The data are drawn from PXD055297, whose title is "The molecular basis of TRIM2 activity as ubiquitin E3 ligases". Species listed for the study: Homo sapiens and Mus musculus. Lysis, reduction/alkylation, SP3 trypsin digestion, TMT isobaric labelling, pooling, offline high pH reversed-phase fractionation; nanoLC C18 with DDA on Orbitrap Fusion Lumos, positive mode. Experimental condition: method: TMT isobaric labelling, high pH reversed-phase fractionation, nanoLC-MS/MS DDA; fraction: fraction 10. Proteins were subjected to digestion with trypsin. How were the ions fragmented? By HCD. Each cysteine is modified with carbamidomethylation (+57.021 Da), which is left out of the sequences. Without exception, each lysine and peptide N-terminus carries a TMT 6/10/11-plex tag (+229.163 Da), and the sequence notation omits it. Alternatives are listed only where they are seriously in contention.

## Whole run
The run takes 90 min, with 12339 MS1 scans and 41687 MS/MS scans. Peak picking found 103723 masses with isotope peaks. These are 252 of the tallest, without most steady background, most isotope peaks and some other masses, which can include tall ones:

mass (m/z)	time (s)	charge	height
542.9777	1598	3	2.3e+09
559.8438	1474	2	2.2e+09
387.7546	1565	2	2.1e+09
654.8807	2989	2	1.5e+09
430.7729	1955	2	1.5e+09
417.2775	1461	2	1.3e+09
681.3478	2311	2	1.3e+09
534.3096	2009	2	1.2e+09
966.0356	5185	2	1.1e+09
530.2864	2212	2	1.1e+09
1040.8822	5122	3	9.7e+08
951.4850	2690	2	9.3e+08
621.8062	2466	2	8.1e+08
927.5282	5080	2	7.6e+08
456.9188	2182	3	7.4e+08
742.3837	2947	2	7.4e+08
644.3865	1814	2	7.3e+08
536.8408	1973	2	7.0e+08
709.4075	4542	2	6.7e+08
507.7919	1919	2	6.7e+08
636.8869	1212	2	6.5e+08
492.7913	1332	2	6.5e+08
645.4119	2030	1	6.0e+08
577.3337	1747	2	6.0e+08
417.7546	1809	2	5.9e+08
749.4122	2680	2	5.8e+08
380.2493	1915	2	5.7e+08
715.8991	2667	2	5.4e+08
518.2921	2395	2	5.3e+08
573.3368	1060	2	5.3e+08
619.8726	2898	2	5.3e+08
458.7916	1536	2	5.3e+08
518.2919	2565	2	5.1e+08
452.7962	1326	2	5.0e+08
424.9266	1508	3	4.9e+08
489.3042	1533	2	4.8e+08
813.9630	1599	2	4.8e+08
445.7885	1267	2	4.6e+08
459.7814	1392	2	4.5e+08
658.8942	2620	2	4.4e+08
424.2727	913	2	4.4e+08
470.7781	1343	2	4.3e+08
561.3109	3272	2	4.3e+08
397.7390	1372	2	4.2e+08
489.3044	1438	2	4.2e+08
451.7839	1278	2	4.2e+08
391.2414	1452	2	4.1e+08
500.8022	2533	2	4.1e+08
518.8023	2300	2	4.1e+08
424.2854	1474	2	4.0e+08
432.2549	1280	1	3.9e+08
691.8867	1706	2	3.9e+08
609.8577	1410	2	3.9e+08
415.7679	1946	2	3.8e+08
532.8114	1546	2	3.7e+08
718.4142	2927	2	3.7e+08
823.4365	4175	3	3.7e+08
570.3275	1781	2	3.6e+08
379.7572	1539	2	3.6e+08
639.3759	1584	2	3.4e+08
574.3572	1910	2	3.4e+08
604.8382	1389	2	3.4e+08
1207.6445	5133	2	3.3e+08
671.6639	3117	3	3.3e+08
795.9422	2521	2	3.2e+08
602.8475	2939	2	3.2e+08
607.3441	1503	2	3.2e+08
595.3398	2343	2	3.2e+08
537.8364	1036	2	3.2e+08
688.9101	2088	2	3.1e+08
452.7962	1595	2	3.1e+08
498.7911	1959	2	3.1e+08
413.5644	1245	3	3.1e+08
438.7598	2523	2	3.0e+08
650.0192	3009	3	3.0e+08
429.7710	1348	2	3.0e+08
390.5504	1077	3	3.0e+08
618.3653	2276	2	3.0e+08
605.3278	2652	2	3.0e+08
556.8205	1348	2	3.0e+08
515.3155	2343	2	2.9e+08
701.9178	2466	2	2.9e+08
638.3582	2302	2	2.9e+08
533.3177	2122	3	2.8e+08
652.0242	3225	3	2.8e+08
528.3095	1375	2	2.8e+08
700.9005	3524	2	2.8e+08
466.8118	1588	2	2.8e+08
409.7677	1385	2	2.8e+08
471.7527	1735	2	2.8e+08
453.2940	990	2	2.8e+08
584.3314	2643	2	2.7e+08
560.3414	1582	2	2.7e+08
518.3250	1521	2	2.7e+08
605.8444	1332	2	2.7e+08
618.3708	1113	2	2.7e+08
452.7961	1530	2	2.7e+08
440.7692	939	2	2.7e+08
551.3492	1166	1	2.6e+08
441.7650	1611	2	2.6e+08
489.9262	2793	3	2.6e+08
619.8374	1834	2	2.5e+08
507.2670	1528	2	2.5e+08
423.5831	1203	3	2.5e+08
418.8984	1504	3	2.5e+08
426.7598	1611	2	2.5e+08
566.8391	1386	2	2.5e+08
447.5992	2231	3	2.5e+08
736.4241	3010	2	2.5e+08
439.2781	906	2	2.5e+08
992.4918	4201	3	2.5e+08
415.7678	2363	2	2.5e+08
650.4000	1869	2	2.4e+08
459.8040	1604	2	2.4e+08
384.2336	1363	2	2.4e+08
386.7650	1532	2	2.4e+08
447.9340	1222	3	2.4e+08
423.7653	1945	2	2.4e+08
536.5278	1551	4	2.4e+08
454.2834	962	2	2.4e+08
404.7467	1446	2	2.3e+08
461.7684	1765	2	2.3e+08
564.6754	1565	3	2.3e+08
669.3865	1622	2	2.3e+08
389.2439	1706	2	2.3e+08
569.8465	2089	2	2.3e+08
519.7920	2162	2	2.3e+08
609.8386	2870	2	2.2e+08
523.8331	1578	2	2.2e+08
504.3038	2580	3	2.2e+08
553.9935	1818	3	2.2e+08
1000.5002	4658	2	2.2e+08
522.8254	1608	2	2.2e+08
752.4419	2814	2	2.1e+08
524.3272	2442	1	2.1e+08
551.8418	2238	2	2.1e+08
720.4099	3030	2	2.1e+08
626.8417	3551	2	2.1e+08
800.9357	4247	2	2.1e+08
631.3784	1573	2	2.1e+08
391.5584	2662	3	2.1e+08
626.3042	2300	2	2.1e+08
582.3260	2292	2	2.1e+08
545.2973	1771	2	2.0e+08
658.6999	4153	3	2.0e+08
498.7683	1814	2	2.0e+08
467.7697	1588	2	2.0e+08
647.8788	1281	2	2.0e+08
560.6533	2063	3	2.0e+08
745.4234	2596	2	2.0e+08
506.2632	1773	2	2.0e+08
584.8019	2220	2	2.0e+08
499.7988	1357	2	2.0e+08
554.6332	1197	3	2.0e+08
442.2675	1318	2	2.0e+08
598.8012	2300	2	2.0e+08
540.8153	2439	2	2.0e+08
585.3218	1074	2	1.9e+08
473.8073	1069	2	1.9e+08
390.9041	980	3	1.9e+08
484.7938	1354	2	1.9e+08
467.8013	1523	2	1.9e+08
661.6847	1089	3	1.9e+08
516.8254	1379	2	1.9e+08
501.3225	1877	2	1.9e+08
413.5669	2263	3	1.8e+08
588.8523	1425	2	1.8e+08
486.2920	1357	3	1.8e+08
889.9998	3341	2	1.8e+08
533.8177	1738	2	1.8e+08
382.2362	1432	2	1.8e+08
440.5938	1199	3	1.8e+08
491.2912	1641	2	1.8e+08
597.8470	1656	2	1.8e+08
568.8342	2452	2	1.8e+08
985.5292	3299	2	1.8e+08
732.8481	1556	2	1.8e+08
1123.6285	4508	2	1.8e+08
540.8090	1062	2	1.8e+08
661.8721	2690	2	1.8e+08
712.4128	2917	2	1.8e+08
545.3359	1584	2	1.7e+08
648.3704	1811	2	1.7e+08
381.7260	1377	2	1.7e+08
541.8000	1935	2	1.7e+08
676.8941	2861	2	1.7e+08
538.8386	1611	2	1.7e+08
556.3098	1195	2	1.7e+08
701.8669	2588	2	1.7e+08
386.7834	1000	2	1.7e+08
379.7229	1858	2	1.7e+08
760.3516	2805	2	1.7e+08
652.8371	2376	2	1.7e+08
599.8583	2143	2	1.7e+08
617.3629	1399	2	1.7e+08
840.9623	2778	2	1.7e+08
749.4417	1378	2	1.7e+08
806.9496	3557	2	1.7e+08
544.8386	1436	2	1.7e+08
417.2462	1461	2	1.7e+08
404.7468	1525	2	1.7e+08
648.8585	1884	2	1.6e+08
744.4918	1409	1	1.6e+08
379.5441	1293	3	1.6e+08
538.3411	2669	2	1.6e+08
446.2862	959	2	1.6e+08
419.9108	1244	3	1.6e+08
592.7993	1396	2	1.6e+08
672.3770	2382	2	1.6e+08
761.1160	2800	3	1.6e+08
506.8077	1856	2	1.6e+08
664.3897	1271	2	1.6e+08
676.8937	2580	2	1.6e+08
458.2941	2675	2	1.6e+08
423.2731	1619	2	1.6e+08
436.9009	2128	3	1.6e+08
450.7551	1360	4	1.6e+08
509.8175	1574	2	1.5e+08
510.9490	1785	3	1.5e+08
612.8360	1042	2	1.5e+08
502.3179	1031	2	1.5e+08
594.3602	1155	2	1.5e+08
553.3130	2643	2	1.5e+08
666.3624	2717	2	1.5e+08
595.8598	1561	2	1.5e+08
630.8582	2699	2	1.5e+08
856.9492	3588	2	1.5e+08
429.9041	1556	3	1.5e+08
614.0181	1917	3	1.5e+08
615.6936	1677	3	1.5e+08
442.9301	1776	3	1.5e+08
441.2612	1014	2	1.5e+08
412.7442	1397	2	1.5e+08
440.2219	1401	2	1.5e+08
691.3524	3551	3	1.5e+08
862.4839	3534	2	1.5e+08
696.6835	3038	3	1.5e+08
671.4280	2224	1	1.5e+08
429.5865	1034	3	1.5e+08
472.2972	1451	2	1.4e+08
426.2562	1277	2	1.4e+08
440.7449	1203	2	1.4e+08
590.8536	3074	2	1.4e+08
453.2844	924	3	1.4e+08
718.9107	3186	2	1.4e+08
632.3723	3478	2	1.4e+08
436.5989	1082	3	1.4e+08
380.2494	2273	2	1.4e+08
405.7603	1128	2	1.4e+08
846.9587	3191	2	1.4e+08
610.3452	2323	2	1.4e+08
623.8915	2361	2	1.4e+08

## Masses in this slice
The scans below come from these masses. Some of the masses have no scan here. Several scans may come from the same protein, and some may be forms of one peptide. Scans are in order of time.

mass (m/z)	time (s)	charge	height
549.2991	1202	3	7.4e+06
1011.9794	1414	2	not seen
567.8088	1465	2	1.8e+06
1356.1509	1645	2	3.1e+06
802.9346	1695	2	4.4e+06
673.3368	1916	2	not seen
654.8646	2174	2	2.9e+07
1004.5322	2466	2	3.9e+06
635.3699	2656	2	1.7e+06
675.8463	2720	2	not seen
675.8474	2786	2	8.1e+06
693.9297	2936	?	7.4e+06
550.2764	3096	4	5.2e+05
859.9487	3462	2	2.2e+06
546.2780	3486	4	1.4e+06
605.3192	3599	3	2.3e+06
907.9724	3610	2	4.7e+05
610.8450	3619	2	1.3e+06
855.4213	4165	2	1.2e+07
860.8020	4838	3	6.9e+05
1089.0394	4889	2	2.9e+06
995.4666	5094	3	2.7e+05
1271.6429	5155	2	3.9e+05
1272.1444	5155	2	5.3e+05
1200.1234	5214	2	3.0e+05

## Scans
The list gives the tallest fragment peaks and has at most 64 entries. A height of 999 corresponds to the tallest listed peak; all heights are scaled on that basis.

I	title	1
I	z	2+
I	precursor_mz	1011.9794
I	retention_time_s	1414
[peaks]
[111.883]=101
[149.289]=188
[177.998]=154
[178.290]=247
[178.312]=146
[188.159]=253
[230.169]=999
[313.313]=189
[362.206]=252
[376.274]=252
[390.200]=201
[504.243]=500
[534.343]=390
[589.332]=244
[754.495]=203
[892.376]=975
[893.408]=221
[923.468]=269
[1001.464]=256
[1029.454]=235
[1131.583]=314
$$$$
Match: CNLCDHACTQASK
Posterior probability: 0.99
Alternatives: none
Source protein: BCL11 transcription factor A (Bcl11a, Q9QYE3)
Interpreted peaks:
  230.169 cleaved tag
  892.376 b5
  504.243 b2
  534.343 y3
  1131.583 y8
  923.468 y6
  376.274 y1
  362.206 a1
  589.332 a3
  1029.454 b6
  390.200 b1

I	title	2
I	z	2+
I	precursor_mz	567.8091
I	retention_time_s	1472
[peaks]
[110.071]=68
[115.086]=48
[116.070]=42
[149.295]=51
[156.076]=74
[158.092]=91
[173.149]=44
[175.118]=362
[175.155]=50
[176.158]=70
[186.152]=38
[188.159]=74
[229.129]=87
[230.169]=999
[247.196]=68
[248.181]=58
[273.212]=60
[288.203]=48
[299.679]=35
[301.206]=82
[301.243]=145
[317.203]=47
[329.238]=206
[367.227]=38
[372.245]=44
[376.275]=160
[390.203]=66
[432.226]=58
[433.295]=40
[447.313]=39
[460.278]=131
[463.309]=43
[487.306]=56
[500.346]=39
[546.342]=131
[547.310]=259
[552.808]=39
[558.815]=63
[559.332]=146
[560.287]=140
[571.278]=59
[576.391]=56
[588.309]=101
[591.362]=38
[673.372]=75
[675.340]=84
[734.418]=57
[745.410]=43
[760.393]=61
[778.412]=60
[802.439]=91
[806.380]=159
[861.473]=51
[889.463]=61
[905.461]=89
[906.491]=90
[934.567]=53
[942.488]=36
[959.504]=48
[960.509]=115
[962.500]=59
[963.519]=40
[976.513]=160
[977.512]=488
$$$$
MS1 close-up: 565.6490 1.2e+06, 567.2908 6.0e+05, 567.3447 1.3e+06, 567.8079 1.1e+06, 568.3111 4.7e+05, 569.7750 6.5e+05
Match: VMSPTGSAR
Posterior probability: 0.99
Alternatives: none
Source protein: RNA-binding protein Musashi homolog 1 (Msi1, Q61474)
Interpreted peaks:
  230.169 cleaved tag
  175.118 y1
  547.310 b3
  329.238 b1
  806.380 y8
  301.243 a1
  460.278 b2
  588.309 y6
  158.092 y1-NH3
  802.439 b6
  229.129 y2-NH3
  675.340 y7
  889.463 b7
  571.278 y6-NH3
  861.473 a7
  745.410 b5
  942.488 b8-H2O

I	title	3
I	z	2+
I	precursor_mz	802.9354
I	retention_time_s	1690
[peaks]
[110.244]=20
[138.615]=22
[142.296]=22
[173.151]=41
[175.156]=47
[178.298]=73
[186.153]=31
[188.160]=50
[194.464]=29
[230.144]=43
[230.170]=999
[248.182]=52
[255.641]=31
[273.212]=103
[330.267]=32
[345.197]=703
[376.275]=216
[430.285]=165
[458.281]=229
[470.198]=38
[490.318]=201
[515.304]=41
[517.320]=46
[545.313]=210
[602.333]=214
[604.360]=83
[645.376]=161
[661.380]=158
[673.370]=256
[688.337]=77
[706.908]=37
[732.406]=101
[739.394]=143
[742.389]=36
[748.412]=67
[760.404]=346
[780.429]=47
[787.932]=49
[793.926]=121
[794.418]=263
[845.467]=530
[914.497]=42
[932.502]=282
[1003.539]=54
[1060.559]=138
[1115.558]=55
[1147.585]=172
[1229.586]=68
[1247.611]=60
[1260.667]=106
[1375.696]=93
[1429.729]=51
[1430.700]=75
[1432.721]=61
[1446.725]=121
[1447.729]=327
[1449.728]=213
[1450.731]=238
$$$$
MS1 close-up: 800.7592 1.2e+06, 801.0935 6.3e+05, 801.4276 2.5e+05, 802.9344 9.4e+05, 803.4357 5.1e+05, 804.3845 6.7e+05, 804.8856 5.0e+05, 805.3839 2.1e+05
Match: DLSGASPSGNNK
Posterior probability: 0.99
Alternatives: none
Source protein: Homeobox protein Hox-A6 (Hoxa6, P09092)
Interpreted peaks:
  230.170 cleaved tag
  345.197 b1
  845.467 y6
  760.404 b6
  932.502 y7
  794.418 precursor-NH3²⁺
  673.370 b5
  458.281 b2
  376.275 y1
  602.333 b4
  545.313 b3
  490.318 y2
  1147.585 y10
  430.285 a2
  645.376 a5
  661.380 y4
  1060.559 y9
  793.926 precursor-H2O²⁺
  1260.667 y11
  732.406 a6
  604.360 y3
  1229.586 b11
  748.412 y5
  1115.558 b10
  1003.539 y8
  517.320 a3
  914.497 y7-H2O
  470.198 internal PSGNN
  742.389 b6-H2O

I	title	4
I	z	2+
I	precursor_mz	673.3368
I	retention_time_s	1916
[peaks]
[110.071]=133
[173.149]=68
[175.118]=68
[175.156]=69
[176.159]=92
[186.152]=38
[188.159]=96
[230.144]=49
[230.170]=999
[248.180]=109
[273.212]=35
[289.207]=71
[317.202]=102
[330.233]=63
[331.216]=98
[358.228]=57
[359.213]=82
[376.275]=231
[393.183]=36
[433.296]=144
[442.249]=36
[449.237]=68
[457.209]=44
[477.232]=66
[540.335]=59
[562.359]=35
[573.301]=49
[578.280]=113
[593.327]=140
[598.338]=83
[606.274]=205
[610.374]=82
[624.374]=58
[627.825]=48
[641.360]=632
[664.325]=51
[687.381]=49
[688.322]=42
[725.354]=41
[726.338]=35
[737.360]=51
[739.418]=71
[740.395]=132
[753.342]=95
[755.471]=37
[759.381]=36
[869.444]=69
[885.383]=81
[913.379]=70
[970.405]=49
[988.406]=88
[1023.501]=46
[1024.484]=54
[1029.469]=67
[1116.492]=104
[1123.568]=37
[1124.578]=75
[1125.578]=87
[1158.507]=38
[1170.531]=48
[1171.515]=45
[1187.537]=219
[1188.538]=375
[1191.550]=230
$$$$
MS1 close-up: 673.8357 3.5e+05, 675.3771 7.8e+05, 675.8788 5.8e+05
Match: SCEFCGK
Posterior probability: 0.99
Alternatives: none
Source protein: BCL11 transcription factor A (Bcl11a, Q9QYE3) (or a close relative)
Interpreted peaks:
  230.170 cleaved tag
  376.275 y1
  606.274 b3
  433.296 y2
  593.327 y3
  740.395 y4
  578.280 a3
  317.202 b1
  753.342 b4
  885.383 a5
  289.207 a1
  913.379 b5
  869.444 y5
  449.237 a2
  1029.469 y6
  477.232 b2
  664.325 precursor-H2O²⁺

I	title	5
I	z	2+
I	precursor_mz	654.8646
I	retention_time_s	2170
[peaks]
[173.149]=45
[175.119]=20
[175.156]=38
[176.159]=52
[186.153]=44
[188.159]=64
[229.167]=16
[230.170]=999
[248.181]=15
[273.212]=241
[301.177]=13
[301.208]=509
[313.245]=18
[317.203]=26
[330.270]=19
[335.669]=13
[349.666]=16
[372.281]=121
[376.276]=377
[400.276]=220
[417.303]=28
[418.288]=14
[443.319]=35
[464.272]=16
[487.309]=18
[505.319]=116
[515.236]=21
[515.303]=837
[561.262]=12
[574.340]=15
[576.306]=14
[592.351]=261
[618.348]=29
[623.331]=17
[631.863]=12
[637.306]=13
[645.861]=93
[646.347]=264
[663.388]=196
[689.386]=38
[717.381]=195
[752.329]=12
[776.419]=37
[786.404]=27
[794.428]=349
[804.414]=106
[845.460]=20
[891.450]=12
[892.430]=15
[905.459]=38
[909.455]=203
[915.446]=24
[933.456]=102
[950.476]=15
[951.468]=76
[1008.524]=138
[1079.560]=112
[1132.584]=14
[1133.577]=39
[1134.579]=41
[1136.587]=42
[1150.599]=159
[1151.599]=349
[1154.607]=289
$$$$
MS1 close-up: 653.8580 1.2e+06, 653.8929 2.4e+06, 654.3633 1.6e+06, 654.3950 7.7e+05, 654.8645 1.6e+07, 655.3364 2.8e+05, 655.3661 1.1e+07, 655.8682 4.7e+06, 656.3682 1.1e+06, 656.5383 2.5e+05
Match: AVDMASEK
Posterior probability: 0.99
Alternatives: none
Source protein: SAP domain-containing ribonucleoprotein (Sarnp, Q9D1J3)
Interpreted peaks:
  230.170 cleaved tag
  515.303 b3
  301.208 b1
  376.276 y1
  794.428 y5
  646.347 b4
  592.351 y3
  273.212 a1
  400.276 b2
  909.455 y6
  663.388 y4
  717.381 b5
  1008.524 y7
  372.281 a2
  505.319 y2
  804.414 b6
  933.456 b7
  645.861 precursor-H2O²⁺
  689.386 a5
  905.459 a7
  776.419 y5-H2O
  618.348 a4
  786.404 b6-H2O
  915.446 b7-H2O
  487.309 a3
  574.340 y3-H2O
  892.430 y6-NH3
  891.450 y6-H2O

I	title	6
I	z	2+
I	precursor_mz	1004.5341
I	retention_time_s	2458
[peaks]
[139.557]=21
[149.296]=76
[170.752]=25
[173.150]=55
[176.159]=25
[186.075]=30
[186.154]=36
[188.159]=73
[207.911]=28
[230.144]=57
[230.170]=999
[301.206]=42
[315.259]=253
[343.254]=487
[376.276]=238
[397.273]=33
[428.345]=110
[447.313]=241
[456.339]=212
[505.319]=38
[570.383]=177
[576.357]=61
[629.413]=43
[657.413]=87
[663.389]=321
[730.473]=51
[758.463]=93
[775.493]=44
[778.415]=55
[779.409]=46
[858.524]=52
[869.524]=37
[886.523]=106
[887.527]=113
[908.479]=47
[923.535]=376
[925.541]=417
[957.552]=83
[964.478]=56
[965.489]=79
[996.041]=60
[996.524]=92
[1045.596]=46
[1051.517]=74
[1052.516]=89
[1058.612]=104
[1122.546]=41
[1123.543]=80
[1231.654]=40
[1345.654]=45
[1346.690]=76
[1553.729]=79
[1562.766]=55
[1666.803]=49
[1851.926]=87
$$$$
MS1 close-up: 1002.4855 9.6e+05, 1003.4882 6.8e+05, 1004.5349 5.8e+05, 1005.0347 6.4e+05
Match: LINSTQASGEDSEAK
Posterior probability: 0.99
Alternatives: none
Source protein: Homeobox protein Hox-A6 (Hoxa6, P09092)
Interpreted peaks:
  230.170 cleaved tag
  343.254 b1
  663.389 y4
  315.259 a1
  447.313 y2
  376.276 y1
  456.339 b2
  570.383 b3
  887.527 b6 isotope
  428.345 a2
  886.523 b6
  758.463 b5
  1052.516 y8 isotope
  657.413 b4
  957.552 b7
  1051.517 y8
  576.357 y3
  964.478 y7
  778.415 y5
  858.524 a6
  1122.546 y9

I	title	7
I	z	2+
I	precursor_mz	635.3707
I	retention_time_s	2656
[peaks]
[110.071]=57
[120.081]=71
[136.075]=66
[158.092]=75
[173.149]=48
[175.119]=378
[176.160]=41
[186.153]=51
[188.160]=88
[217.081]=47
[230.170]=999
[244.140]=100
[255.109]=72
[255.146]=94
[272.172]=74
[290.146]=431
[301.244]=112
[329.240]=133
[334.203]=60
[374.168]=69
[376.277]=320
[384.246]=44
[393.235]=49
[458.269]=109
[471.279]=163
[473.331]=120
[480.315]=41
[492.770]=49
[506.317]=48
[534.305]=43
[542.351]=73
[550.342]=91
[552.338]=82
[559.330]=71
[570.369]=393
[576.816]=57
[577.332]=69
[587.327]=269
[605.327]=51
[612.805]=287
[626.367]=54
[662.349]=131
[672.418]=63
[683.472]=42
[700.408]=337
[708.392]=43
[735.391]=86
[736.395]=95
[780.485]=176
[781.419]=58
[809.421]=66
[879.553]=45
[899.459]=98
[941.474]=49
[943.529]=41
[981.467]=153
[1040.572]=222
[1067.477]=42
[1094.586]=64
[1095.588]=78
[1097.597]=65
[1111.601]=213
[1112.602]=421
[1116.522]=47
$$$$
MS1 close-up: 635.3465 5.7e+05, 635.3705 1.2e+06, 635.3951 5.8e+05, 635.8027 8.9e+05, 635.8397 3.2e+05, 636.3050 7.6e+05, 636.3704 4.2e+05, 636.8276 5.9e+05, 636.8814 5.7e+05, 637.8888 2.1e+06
Match: PGSVPIVSER
Posterior probability: 0.99
Alternatives: none
Source protein: DDB1- and CUL4-associated factor 13 (Dcaf13, Q6PAC3)
Interpreted peaks:
  230.170 cleaved tag
  175.119 y1
  700.408 y6
  780.485 b6
  471.279 b3
  552.338 b4-H2O
  158.092 y1-NH3
  374.168 y3-NH3
  626.367 precursor-H2O²⁺
  879.553 b7
  384.246 b2
  943.529 y9

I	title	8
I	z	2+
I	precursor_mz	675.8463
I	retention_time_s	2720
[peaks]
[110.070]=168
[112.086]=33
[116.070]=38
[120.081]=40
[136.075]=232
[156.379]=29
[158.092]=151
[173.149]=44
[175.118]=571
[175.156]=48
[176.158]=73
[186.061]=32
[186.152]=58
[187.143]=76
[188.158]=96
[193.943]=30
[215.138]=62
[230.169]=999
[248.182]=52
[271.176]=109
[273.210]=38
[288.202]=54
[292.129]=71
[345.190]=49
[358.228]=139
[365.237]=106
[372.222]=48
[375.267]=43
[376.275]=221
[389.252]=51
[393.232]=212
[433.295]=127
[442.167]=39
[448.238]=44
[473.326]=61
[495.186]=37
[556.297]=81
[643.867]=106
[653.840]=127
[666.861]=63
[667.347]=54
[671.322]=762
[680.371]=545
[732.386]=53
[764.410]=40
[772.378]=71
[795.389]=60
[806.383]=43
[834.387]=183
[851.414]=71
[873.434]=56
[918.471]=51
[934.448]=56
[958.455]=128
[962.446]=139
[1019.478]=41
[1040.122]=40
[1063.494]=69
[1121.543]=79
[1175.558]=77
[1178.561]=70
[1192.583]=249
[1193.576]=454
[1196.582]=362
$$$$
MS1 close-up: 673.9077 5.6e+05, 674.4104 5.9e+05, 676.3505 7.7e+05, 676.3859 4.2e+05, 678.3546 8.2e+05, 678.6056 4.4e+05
Match: YYDYQTLR
Posterior probability: 0.99
Alternatives: none
Source protein: FXYD domain-containing ion transport regulator 6 (Fxyd6, Q9D164)
Interpreted peaks:
  230.169 cleaved tag
  671.322 b3
  175.118 y1
  680.371 y5
  136.075 imm Y
  393.232 b1
  834.387 b4
  158.092 y1-NH3
  962.446 b5
  958.455 y7
  271.176 y2-NH3
  365.237 a1
  556.297 b2
  187.143 internal TL-CO
  292.129 internal YQ
  1063.494 b6
  215.138 internal TL
  795.389 y6
  934.448 a5
  288.202 y2
  389.252 y3
  372.222 y3-NH3
  112.086 imm R-NH3

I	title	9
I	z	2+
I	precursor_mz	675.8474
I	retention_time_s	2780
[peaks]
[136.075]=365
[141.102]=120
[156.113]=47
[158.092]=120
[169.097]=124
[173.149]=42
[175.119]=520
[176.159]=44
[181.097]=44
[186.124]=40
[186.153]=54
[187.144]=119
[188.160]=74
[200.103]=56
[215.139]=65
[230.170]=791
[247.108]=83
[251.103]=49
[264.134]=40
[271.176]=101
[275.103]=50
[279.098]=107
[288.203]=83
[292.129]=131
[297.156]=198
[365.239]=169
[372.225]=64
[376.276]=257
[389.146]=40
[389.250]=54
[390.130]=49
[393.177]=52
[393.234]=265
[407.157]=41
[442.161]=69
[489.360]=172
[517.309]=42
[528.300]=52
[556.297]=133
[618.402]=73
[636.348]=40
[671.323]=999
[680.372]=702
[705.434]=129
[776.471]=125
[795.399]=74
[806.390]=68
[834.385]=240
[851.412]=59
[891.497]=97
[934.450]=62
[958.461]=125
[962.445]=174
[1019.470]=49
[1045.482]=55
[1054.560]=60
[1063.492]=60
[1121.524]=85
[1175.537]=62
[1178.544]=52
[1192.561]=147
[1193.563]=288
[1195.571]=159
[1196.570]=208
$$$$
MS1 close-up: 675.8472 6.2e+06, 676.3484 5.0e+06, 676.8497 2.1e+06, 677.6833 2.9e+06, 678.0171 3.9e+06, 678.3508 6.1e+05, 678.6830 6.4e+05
The same precursor as scan 8. The peaks in common include that scan's b5, b6, y1, y2, y3, y5, y6 and y7.
Match: YYDYQTLR
Posterior probability: 0.99
Alternatives: none
Source protein: FXYD domain-containing ion transport regulator 6 (Fxyd6, Q9D164)
Interpreted peaks:
  671.323 b3
  230.170 cleaved tag
  680.372 y5
  175.119 y1
  136.075 imm Y
  393.234 b1
  834.385 b4
  962.445 b5
  365.239 a1
  556.297 b2
  292.129 internal YQ
  958.461 y7
  158.092 y1-NH3
  187.144 internal TL-CO
  279.098 internal YD
  271.176 y2-NH3
  288.203 y2
  795.399 y6
  442.161 internal YDY
  806.390 a4
  215.139 internal TL
  372.225 y3-NH3
  934.450 a5
  1063.492 b6
  1045.482 b6-H2O
  389.250 y3
  393.177 internal YQT
  528.300 a2
  251.103 internal YD-CO
  517.309 y4
  407.157 internal DYQ
  264.134 internal YQ-CO

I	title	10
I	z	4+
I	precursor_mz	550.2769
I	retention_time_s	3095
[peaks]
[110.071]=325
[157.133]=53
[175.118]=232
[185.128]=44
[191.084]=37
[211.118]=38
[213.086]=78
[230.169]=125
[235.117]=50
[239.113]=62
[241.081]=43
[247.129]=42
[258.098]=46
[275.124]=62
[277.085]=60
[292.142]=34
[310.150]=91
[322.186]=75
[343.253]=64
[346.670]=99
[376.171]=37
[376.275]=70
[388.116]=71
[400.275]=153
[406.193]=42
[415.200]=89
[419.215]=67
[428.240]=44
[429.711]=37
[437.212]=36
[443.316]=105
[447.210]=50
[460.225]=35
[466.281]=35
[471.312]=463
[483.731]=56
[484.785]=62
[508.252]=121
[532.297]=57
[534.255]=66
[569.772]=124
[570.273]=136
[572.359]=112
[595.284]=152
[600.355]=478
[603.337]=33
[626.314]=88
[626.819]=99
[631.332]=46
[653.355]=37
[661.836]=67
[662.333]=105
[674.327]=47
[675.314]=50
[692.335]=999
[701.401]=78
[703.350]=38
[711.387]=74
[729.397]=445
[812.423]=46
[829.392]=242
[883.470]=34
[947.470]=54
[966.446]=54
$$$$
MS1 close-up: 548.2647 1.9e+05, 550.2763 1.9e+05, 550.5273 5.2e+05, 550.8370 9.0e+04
Match: LGAEEM[Oxidation]ALATHHPSAFDR
Posterior probability: 0.99
Alternatives: none
Source protein: BCL11 transcription factor A (Bcl11a, Q9QYE3)
Interpreted peaks:
  692.335 y6
  600.355 b4
  471.312 b3
  729.397 b5
  110.071 imm H
  829.392 y7
  175.118 y1
  400.275 b2
  595.284 y5
  570.273 y10²⁺ isotope
  230.169 cleaved tag
  569.772 y10²⁺
  508.252 y4
  572.359 a4
  662.333 y12²⁺ isotope
  443.316 a3
  346.670 y6²⁺
  626.819 y11²⁺ isotope
  310.150 internal ATH
  415.200 y7²⁺
  626.314 y11²⁺
  701.401 a5
  711.387 b5-H2O
  661.836 y12²⁺
  534.255 y9²⁺
  343.253 b1
  239.113 internal TH
  275.124 internal HH
  277.085 internal EM[Oxidation]
  483.731 y8²⁺
  966.446 y8
  947.470 b7
  157.133 internal AL-CO
  675.314 y6-NH3
  235.117 internal HP
  447.210 internal ATHH
  674.327 y6-H2O
  185.128 internal AL
  247.129 internal HH-CO
  406.193 y7-H2O²⁺
  211.118 internal TH-CO
  376.171 internal THH
  437.212 y3
  883.470 b7-CH4SO
  292.142 internal ATH-H2O

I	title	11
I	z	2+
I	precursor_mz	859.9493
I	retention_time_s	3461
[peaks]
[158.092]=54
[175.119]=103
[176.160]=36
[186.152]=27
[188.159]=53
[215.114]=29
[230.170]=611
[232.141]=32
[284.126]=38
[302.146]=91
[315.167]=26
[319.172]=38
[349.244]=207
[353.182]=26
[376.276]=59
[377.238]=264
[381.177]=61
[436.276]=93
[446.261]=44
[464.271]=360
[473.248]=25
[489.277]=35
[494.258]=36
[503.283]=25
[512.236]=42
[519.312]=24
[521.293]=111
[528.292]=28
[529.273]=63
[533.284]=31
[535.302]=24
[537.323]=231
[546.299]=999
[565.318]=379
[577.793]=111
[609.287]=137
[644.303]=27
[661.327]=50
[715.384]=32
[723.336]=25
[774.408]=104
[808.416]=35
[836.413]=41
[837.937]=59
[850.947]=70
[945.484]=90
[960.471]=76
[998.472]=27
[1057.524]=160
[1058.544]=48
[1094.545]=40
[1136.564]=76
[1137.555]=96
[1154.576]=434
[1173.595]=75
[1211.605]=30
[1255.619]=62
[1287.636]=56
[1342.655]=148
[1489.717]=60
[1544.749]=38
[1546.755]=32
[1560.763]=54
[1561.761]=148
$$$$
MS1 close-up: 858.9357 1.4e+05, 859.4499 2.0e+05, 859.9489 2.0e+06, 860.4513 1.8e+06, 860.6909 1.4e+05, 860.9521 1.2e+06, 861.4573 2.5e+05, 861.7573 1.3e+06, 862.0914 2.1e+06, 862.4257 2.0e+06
Match: FSTPPGELDGGISGR
Posterior probability: 0.99
Alternatives: none
Source protein: BCL11 transcription factor A (Bcl11a, Q9QYE3)
Interpreted peaks:
  546.299 y6
  230.170 cleaved tag
  1154.576 y12
  565.318 b3
  464.271 b2
  377.238 b1
  537.323 a3
  349.244 a1
  1057.524 y11
  1342.655 y14
  609.287 internal PPGELD
  577.793 y12²⁺
  774.408 y8
  175.119 y1
  1137.555 y12-NH3
  436.276 a2
  302.146 y3-NH3
  945.484 b7
  1136.564 y12-H2O
  960.471 y10
  1173.595 b9
  850.947 precursor-H2O²⁺
  1255.619 y13
  381.177 internal PPGE
  1287.636 b11
  158.092 y1-NH3
  661.327 y7
  446.261 b2-H2O
  512.236 internal PGELD
  319.172 y3
  494.258 internal PPGEL
  489.277 y5
  232.141 y2
  215.114 y2-NH3
  528.292 y6-H2O
  644.303 y7-NH3
  315.167 internal GGIS
  353.182 internal TPPG

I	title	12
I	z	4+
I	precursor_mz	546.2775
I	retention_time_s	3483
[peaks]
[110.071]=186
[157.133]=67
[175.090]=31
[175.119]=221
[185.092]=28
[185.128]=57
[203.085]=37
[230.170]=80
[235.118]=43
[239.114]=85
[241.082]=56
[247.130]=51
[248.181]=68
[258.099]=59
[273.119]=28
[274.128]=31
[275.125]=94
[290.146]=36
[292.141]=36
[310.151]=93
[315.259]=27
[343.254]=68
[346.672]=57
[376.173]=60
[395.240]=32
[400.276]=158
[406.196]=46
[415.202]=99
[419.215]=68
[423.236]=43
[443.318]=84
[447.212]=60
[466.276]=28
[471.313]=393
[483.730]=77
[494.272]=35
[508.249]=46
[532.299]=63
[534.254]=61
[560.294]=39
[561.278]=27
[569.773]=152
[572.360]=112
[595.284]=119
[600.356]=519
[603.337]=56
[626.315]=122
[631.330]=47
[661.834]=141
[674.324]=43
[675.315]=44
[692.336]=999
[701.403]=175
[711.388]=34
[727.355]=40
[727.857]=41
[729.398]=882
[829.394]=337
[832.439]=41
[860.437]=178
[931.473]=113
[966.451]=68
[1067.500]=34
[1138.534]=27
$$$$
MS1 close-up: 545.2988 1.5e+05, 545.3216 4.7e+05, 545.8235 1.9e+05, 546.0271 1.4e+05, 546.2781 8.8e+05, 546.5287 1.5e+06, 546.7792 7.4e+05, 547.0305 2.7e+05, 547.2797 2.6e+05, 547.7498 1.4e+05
Compared with scan 10, this peptide measures about 16.00 Da lighter. Recurring here: that scan's y7, y7²⁺, y8, y8²⁺, y9²⁺, y10²⁺, y11²⁺ and y12²⁺. Shifted by that mass: scan 10's b7 to 931.473.
Match: LGAEEMALATHHPSAFDR
Posterior probability: 0.99
Alternatives: none
Source protein: BCL11 transcription factor A (Bcl11a, Q9QYE3)
Interpreted peaks:
  692.336 y6
  729.398 b5
  600.356 b4
  471.313 b3
  829.394 y7
  175.119 y1
  110.071 imm H
  860.437 b6
  701.403 a5
  400.276 b2
  569.773 y10²⁺
  661.834 y12²⁺
  626.315 y11²⁺
  595.284 y5
  931.473 b7
  572.360 a4
  415.202 y7²⁺
  275.125 internal HH
  310.151 internal ATH
  239.114 internal TH
  443.318 a3
  230.170 cleaved tag
  483.730 y8²⁺
  343.254 b1
  966.451 y8
  157.133 internal AL-CO
  534.254 y9²⁺
  447.212 internal ATHH
  376.173 internal THH
  346.672 y6²⁺
  185.128 internal AL
  247.130 internal HH-CO
  508.249 y4
  406.196 y7-H2O²⁺
  675.315 y6-NH3
  674.324 y6-H2O
  235.118 internal HP
  423.236 internal LATH
  832.439 a6
  727.857 y13²⁺ isotope
  727.355 y13²⁺
  203.085 internal MA
  290.146 y2
  292.141 internal ATH-H2O
  711.388 b5-H2O
  1067.500 y9
  175.090 internal MA-CO
  273.119 y2-NH3
  185.092 internal PS
  315.259 a1
  1138.534 y10

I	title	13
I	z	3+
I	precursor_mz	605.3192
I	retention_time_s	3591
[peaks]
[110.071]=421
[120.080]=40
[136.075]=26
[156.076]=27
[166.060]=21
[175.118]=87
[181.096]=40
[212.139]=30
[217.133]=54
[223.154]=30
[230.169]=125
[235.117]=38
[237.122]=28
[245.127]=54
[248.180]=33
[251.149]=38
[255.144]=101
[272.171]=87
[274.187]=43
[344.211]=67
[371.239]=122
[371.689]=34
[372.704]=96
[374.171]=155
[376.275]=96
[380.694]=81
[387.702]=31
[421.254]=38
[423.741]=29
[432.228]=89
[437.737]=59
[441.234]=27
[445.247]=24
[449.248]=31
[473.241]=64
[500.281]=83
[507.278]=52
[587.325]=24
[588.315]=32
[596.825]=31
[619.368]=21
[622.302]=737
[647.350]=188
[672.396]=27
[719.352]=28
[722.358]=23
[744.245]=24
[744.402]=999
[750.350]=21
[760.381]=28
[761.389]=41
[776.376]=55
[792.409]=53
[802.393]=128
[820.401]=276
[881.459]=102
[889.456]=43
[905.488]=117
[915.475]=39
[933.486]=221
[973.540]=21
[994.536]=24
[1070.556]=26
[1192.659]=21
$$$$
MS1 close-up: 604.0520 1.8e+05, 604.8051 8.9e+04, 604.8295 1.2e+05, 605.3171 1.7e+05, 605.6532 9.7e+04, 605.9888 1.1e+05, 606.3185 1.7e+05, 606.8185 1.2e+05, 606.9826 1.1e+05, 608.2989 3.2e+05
Match: NYDPTLHPFEVPR
Posterior probability: 0.99
Alternatives: none
Source protein: DDB1- and CUL4-associated factor 13 (Dcaf13, Q6PAC3)
Interpreted peaks:
  744.402 y6
  622.302 b3
  110.071 imm H
  820.401 b5
  933.486 b6
  647.350 y5
  374.171 internal PFE
  802.393 b5-H2O
  230.169 cleaved tag
  371.239 y3
  905.488 a6
  881.459 y7
  255.144 y2-NH3
  372.704 y6²⁺
  432.228 y7-H2O²⁺
  272.171 y2
  175.118 y1
  500.281 y4
  344.211 b1
  473.241 internal PFEV
  217.133 internal PF-CO
  245.127 internal PF
  792.409 a5
  507.278 b2
  120.080 imm F
  915.475 b6-H2O
  251.149 internal LH
  235.117 internal HP
  588.315 y10-NH3²⁺
  449.248 internal PTLH
  596.825 y10²⁺
  223.154 internal LH-CO
  719.352 b4
  441.234 y7²⁺
  136.075 imm Y
  994.536 y8
  722.358 b10²⁺

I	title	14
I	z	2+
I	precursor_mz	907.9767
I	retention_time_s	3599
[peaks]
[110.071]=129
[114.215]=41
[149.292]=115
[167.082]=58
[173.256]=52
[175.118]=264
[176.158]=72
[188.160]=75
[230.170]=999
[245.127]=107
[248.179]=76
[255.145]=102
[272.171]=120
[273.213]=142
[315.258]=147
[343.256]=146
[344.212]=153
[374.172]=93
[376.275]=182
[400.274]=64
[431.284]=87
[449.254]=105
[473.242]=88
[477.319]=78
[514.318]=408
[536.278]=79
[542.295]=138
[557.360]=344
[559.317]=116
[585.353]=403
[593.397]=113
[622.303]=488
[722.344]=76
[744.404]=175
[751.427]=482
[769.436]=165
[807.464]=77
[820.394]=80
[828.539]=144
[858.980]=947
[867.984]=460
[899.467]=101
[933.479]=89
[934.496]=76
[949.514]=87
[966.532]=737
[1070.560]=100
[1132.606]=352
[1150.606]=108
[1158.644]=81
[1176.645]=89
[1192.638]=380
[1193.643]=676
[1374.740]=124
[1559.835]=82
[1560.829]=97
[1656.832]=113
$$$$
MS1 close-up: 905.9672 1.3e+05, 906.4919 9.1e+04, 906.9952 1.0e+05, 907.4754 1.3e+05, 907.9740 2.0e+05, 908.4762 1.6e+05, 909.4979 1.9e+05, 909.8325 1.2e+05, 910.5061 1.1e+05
Match: NYDPTLHPFEVPR as its M+1 isotope
Posterior probability: 0.99
Alternatives: none
Source protein: DDB1- and CUL4-associated factor 13 (Dcaf13, Q6PAC3)
Interpreted peaks:
  230.170 cleaved tag
  1193.643 y10 isotope
  622.303 b3
  1192.638 y10
  175.118 y1
  744.404 y6
  344.212 b1
  110.071 imm H
  272.171 y2
  255.145 y2-NH3
  1070.560 b7
  933.479 b6
  820.394 b5

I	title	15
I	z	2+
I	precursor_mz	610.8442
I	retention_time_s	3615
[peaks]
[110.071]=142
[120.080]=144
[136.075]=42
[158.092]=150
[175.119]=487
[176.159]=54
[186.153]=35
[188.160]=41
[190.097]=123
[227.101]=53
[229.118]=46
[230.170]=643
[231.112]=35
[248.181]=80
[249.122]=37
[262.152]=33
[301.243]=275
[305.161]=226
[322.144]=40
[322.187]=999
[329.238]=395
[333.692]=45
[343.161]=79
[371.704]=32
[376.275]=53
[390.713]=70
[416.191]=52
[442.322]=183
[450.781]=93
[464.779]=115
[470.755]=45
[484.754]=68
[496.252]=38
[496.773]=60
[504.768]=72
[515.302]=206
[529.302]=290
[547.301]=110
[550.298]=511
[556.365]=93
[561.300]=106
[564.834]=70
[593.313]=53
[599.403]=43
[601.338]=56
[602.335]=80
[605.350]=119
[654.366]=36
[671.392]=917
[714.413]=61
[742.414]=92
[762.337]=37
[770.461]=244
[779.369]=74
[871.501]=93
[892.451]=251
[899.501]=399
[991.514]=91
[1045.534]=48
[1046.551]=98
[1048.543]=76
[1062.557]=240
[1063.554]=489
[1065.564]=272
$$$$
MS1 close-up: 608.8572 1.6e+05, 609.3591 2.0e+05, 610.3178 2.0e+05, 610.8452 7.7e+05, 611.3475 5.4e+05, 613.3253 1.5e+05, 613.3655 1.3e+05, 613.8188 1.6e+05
Match: VLNDVEFR
Posterior probability: 0.99
Alternatives: none
Source protein: Transcription initiation factor IIA subunit 2 (Gtf2a2, Q80ZM7)
Interpreted peaks:
  322.187 y2
  671.392 b4
  230.170 cleaved tag
  550.298 y4
  175.119 y1
  899.501 b6
  329.238 b1
  301.243 a1
  892.451 y7
  770.461 b5
  305.161 y2-NH3
  442.322 b2
  158.092 y1-NH3
  120.080 imm F
  556.365 b3
  602.335 precursor-NH3²⁺
  343.161 internal LND
  779.369 y6
  229.118 internal VE
  762.337 y6-NH3
  654.366 b4-NH3

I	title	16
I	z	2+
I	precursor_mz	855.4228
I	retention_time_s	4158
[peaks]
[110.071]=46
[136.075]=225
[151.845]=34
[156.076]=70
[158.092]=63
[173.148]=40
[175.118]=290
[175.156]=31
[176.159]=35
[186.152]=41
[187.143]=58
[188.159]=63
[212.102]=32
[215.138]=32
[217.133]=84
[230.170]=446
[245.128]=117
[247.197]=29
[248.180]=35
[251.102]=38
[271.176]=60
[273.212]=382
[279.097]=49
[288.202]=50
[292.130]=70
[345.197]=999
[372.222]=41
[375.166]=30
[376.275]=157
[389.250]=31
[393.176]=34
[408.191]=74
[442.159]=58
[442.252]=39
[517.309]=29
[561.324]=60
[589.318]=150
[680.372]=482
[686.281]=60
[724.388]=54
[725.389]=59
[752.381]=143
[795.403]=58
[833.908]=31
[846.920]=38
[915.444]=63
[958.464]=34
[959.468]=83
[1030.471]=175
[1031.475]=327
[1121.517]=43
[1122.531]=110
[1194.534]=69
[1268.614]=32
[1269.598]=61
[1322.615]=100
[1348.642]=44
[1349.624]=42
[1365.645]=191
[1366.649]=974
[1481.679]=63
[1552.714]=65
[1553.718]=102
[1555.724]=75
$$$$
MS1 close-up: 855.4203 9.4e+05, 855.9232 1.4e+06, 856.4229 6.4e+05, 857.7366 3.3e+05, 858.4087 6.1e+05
Compared with scan 9, this peptide measures about 359.15 Da heavier. Shared peaks include that scan's y1, y2, y3, y4, y5, y6 and y7. Shifted by that mass: scan 9's b1 to 752.381 (b4 here), b2 to 915.444 (b5 here), b3 to 1030.471 (b6 here).
Match: DPFYYDYQTLR
Posterior probability: 0.99
Alternatives: none
Source protein: FXYD domain-containing ion transport regulator 6 (Fxyd6, Q9D164)
Interpreted peaks:
  345.197 b1
  680.372 y5
  230.170 cleaved tag
  175.118 y1
  136.075 imm Y
  1365.645 y10
  1030.471 b6
  589.318 b3
  752.381 b4
  245.128 internal PF
  217.133 internal PF-CO
  408.191 internal PFY
  292.130 internal YQ
  158.092 y1-NH3
  915.444 b5
  686.281 internal PFYYD
  271.176 y2-NH3
  561.324 a3
  442.159 internal YYD
  187.143 internal TL-CO
  795.403 y6
  724.388 a4
  288.202 y2
  279.097 internal YD
  1121.517 y8
  372.222 y3-NH3
  442.252 b2
  251.102 internal YD-CO
  958.464 y7
  393.176 internal YQT
  215.138 internal TL
  389.250 y3
  375.166 internal YQT-H2O
  517.309 y4

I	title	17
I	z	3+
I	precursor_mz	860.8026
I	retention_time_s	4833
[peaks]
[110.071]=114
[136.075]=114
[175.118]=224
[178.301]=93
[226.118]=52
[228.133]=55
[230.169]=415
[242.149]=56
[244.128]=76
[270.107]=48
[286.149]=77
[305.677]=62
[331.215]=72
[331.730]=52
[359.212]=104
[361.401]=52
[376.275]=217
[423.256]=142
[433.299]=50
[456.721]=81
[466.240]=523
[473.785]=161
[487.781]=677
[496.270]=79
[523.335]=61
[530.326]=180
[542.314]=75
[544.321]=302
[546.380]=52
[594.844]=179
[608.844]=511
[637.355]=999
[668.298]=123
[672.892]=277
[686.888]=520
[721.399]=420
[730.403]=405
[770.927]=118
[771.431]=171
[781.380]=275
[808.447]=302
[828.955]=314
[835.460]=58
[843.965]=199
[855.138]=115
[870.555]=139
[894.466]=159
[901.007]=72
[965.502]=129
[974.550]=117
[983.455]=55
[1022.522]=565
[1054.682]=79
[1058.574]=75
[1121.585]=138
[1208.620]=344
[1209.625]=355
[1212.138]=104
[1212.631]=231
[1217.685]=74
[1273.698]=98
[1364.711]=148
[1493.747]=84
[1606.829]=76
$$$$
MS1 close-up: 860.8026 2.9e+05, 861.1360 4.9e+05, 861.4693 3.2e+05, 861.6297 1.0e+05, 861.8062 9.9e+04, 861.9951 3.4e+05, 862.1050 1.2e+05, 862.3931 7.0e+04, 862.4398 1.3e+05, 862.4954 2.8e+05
Match: EKEEIEGVSVGAILSDYQR
Posterior probability: 0.99
Alternatives: none
Source protein: Diphthine--ammonia ligase (Dph6, Q9CQ28)
Interpreted peaks:
  637.355 b7²⁺
  487.781 b4²⁺
  1022.522 y9
  466.240 y3
  686.888 b8²⁺
  608.844 b6²⁺
  721.399 b9-H2O²⁺
  230.169 cleaved tag
  730.403 b9²⁺
  1209.625 y11 isotope
  1208.620 y11
  808.447 b11²⁺
  544.321 b5²⁺
  781.380 y6
  175.118 y1
  843.965 b12²⁺
  771.431 b10-NH3²⁺
  894.466 y7
  1364.711 y13
  423.256 b3²⁺
  1121.585 y10
  965.502 y8
  668.298 y5
  770.927 b10-H2O²⁺
  974.550 b4
  136.075 imm Y
  359.212 b1
  1273.698 b7
  1493.747 y14
  286.149 y2-NH3
  244.128 internal GVS
  1606.829 y15
  331.215 a1
  835.460 b12-NH3²⁺
  242.149 internal GAI
  228.133 internal VGA
  226.118 internal GVS-H2O

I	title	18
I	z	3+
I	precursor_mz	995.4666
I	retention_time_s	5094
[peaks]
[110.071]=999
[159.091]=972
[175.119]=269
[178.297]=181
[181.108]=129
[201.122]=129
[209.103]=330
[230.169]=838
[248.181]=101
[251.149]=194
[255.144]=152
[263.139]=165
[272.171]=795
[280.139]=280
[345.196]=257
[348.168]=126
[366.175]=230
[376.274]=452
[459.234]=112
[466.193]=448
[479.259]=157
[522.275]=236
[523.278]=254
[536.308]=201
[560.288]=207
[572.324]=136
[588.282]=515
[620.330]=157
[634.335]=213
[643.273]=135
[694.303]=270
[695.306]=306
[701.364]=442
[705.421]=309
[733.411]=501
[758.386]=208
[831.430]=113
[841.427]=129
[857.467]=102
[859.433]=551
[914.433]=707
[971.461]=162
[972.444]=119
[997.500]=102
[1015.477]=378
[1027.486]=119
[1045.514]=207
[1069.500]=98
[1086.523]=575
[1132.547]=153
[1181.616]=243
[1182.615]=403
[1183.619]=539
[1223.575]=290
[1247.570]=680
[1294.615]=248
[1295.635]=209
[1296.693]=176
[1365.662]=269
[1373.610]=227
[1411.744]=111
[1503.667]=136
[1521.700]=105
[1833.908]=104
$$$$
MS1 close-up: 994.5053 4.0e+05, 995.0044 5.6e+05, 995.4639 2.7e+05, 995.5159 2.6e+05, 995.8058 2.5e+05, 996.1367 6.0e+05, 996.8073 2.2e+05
Match: DNEIGTWSDWSVAAHATPWTEEPR
Posterior probability: 0.99
Alternatives: none
Source protein: Ciliary neurotrophic factor receptor subunit alpha (Cntfr, O88507)
Interpreted peaks:
  110.071 imm H
  159.091 imm W
  230.169 cleaved tag
  272.171 y2
  914.433 y7
  1247.570 b9
  1086.523 y9
  859.433 b6
  588.282 b3
  701.364 b4
  1015.477 y8
  209.103 internal AH
  1223.575 y10
  280.139 internal AAH
  175.119 y1
  1365.662 y12
  345.196 b1
  1294.615 y11
  758.386 b5
  560.288 a3
  1045.514 b7
  1132.547 b8
  255.144 y2-NH3
  1503.667 b11-NH3
  643.273 internal PWTEE
  841.427 b6-H2O
  181.108 internal AH-CO
  459.234 b2
  1069.500 y9-NH3

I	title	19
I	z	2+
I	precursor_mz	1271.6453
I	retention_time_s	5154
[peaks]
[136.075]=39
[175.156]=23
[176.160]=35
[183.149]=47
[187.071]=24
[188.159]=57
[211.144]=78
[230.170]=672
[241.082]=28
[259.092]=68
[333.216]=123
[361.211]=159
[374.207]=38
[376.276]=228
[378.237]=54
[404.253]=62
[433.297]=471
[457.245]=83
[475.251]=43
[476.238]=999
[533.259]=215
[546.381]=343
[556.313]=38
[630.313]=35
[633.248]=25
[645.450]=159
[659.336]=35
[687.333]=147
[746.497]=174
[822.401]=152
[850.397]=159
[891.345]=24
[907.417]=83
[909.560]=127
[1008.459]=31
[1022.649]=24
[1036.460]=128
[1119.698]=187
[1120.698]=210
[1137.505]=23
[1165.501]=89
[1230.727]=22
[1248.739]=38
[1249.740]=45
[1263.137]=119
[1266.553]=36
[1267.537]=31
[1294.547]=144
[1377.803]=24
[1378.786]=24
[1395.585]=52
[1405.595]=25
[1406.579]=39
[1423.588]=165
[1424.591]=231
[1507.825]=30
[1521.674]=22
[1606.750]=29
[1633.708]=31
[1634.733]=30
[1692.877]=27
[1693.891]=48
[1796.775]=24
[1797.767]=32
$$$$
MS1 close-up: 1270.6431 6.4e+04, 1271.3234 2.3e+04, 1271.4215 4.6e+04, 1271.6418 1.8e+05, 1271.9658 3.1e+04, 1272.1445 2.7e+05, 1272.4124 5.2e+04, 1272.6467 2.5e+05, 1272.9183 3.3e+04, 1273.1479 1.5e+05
Match: MDGPGYGEEEEPLYTVLGK
Posterior probability: 0.99
Alternatives: none
Source protein: DDB1- and CUL4-associated factor 13 (Dcaf13, Q6PAC3)
Interpreted peaks:
  476.238 b2
  230.170 cleaved tag
  433.297 y2
  546.381 y3
  1424.591 b11 isotope
  376.276 y1
  533.259 b3
  1120.698 y8 isotope
  1119.698 y8
  746.497 y5
  1423.588 b11
  850.397 b6
  361.211 b1
  645.450 y4
  822.401 a6
  687.333 b5
  1294.547 b10
  1036.460 b8
  909.560 y6
  333.216 a1
  1263.137 precursor-NH3²⁺
  1165.501 b9
  907.417 b7
  211.144 internal PL
  259.092 internal EE
  1395.585 a11
  1693.891 y13 isotope
  183.149 internal PL-CO
  1249.740 y9 isotope
  136.075 imm Y
  374.207 internal PLY
  1248.739 y9
  1266.553 a10
  630.313 b4
  659.336 a5
  1797.767 b14 isotope
  1008.459 a8
  241.082 internal EE-H2O
  1692.877 y13
  633.248 internal PGYGEE
  187.071 internal GE
  1796.775 b14
  1022.649 y7
  1137.505 a9
  1230.727 y9-H2O

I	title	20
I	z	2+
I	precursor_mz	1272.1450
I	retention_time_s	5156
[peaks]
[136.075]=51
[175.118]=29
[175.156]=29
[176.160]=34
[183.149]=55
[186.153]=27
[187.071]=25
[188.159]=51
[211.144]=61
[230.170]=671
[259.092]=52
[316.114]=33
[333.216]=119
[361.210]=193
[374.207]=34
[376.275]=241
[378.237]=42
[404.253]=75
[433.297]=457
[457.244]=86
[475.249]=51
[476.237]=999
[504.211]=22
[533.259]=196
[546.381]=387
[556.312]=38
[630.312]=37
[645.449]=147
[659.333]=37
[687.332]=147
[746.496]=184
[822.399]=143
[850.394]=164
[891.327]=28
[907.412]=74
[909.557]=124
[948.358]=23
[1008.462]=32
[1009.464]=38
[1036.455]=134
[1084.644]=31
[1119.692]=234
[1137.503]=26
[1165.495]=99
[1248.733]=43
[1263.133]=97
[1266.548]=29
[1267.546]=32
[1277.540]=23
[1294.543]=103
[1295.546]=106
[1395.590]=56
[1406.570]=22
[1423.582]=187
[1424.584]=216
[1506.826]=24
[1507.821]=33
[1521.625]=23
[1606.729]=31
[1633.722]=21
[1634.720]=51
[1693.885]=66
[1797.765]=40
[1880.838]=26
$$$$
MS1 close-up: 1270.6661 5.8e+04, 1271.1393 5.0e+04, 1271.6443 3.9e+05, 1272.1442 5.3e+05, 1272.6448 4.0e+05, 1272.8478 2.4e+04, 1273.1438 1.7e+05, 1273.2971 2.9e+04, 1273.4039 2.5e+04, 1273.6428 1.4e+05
Match: MDGPGYGEEEEPLYTVLGK as its M+1 isotope
Posterior probability: 0.99
Alternatives: none
Source protein: DDB1- and CUL4-associated factor 13 (Dcaf13, Q6PAC3)
Interpreted peaks:
  476.237 b2
  230.170 cleaved tag
  433.297 y2
  546.381 y3
  376.275 y1
  1119.692 y8
  1424.584 b11 isotope
  533.259 b3
  361.210 b1
  1423.582 b11
  746.496 y5
  850.394 b6
  687.332 b5
  645.449 y4
  822.399 a6
  1036.455 b8
  909.557 y6
  333.216 a1
  1295.546 b10 isotope
  1294.543 b10
  1165.495 b9
  1263.133 precursor-NH3²⁺
  907.412 b7
  211.144 internal PL
  1395.590 a11
  183.149 internal PL-CO
  259.092 internal EE
  136.075 imm Y
  1634.720 b13 isotope
  1248.733 y9
  1009.464 a8 isotope
  630.312 b4
  659.333 a5
  374.207 internal PLY
  316.114 internal GEE
  1507.821 y11 isotope
  1267.546 a10 isotope
  1008.462 a8
  1266.548 a10
  1137.503 a9
  187.071 internal GE
  1506.826 y11
  504.211 internal PGYGE
  1633.722 b13

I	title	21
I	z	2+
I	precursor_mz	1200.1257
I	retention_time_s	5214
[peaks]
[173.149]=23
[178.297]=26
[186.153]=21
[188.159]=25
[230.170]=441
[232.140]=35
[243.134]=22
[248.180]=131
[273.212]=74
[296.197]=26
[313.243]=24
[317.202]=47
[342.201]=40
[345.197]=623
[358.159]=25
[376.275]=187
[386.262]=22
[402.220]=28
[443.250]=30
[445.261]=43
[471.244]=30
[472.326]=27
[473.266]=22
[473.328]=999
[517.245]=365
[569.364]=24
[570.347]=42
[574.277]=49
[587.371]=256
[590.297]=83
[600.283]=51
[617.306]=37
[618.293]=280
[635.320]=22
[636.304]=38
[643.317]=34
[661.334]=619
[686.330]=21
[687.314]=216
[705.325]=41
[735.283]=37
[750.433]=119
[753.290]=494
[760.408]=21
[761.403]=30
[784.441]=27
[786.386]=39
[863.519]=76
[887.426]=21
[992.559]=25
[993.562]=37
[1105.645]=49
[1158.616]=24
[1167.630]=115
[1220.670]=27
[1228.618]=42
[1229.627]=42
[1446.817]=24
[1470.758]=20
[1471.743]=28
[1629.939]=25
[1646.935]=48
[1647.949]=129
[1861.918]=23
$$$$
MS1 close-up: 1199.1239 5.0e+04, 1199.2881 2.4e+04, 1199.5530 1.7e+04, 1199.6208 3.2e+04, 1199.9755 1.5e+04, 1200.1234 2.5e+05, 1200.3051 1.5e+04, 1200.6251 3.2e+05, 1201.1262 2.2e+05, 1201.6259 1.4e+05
Match: unassigned

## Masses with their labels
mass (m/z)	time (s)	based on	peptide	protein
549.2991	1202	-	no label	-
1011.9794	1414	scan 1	CNLCDHACTQASK	Bcl11a
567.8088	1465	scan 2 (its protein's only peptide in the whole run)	VMSPTGSAR	Msi1 (rests on one peptide)
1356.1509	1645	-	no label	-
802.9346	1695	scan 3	DLSGASPSGNNK	Hoxa6
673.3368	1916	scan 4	SCEFCGK	Bcl11a (or a close relative)
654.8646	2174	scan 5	AVDMASEK	Sarnp
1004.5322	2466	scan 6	LINSTQASGEDSEAK	Hoxa6
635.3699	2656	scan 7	PGSVPIVSER	Dcaf13
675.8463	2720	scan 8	YYDYQTLR	Fxyd6
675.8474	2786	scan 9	YYDYQTLR	Fxyd6
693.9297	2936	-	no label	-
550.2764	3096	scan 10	LGAEEM[Oxidation]ALATHHPSAFDR	Bcl11a
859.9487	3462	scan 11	FSTPPGELDGGISGR	Bcl11a
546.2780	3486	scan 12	LGAEEMALATHHPSAFDR	Bcl11a
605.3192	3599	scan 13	NYDPTLHPFEVPR	Dcaf13
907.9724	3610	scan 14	NYDPTLHPFEVPR as its M+1 isotope	Dcaf13
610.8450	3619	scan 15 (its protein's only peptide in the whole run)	VLNDVEFR	Gtf2a2 (rests on one peptide)
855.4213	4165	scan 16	DPFYYDYQTLR	Fxyd6
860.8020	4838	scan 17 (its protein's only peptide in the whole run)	EKEEIEGVSVGAILSDYQR	Dph6 (rests on one peptide)
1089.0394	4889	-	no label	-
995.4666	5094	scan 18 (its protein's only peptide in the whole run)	DNEIGTWSDWSVAAHATPWTEEPR	Cntfr (rests on one peptide)
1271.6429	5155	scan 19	MDGPGYGEEEEPLYTVLGK	Dcaf13
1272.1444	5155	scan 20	MDGPGYGEEEEPLYTVLGK as its M+1 isotope	Dcaf13
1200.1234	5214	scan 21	no label	-

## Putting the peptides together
- Scans 1, 4, 10, 11 and 12: 4 peptides of BCL11 transcription factor A (Bcl11a, Q9QYE3). These scans cover residues 282-299, 378-384, 407-419 and 699-713 of its 835 residues. 1 of the peptides could also come from a close relative.
- Scans 3 and 6: 2 peptides of Homeobox protein Hox-A6 (Hoxa6, P09092). These scans cover residues 84-95 and 215-229 of its 232 residues.
- Scans 7, 13, 14, 19 and 20: 3 peptides of DDB1- and CUL4-associated factor 13 (Dcaf13, Q6PAC3). These scans cover residues 27-39, 138-156 and 427-436 of its 445 residues.
- Scans 8, 9 and 16: 2 peptides of FXYD domain-containing ion transport regulator 6 (Fxyd6, Q9D164). These scans cover residues 27-37 of its 94 residues.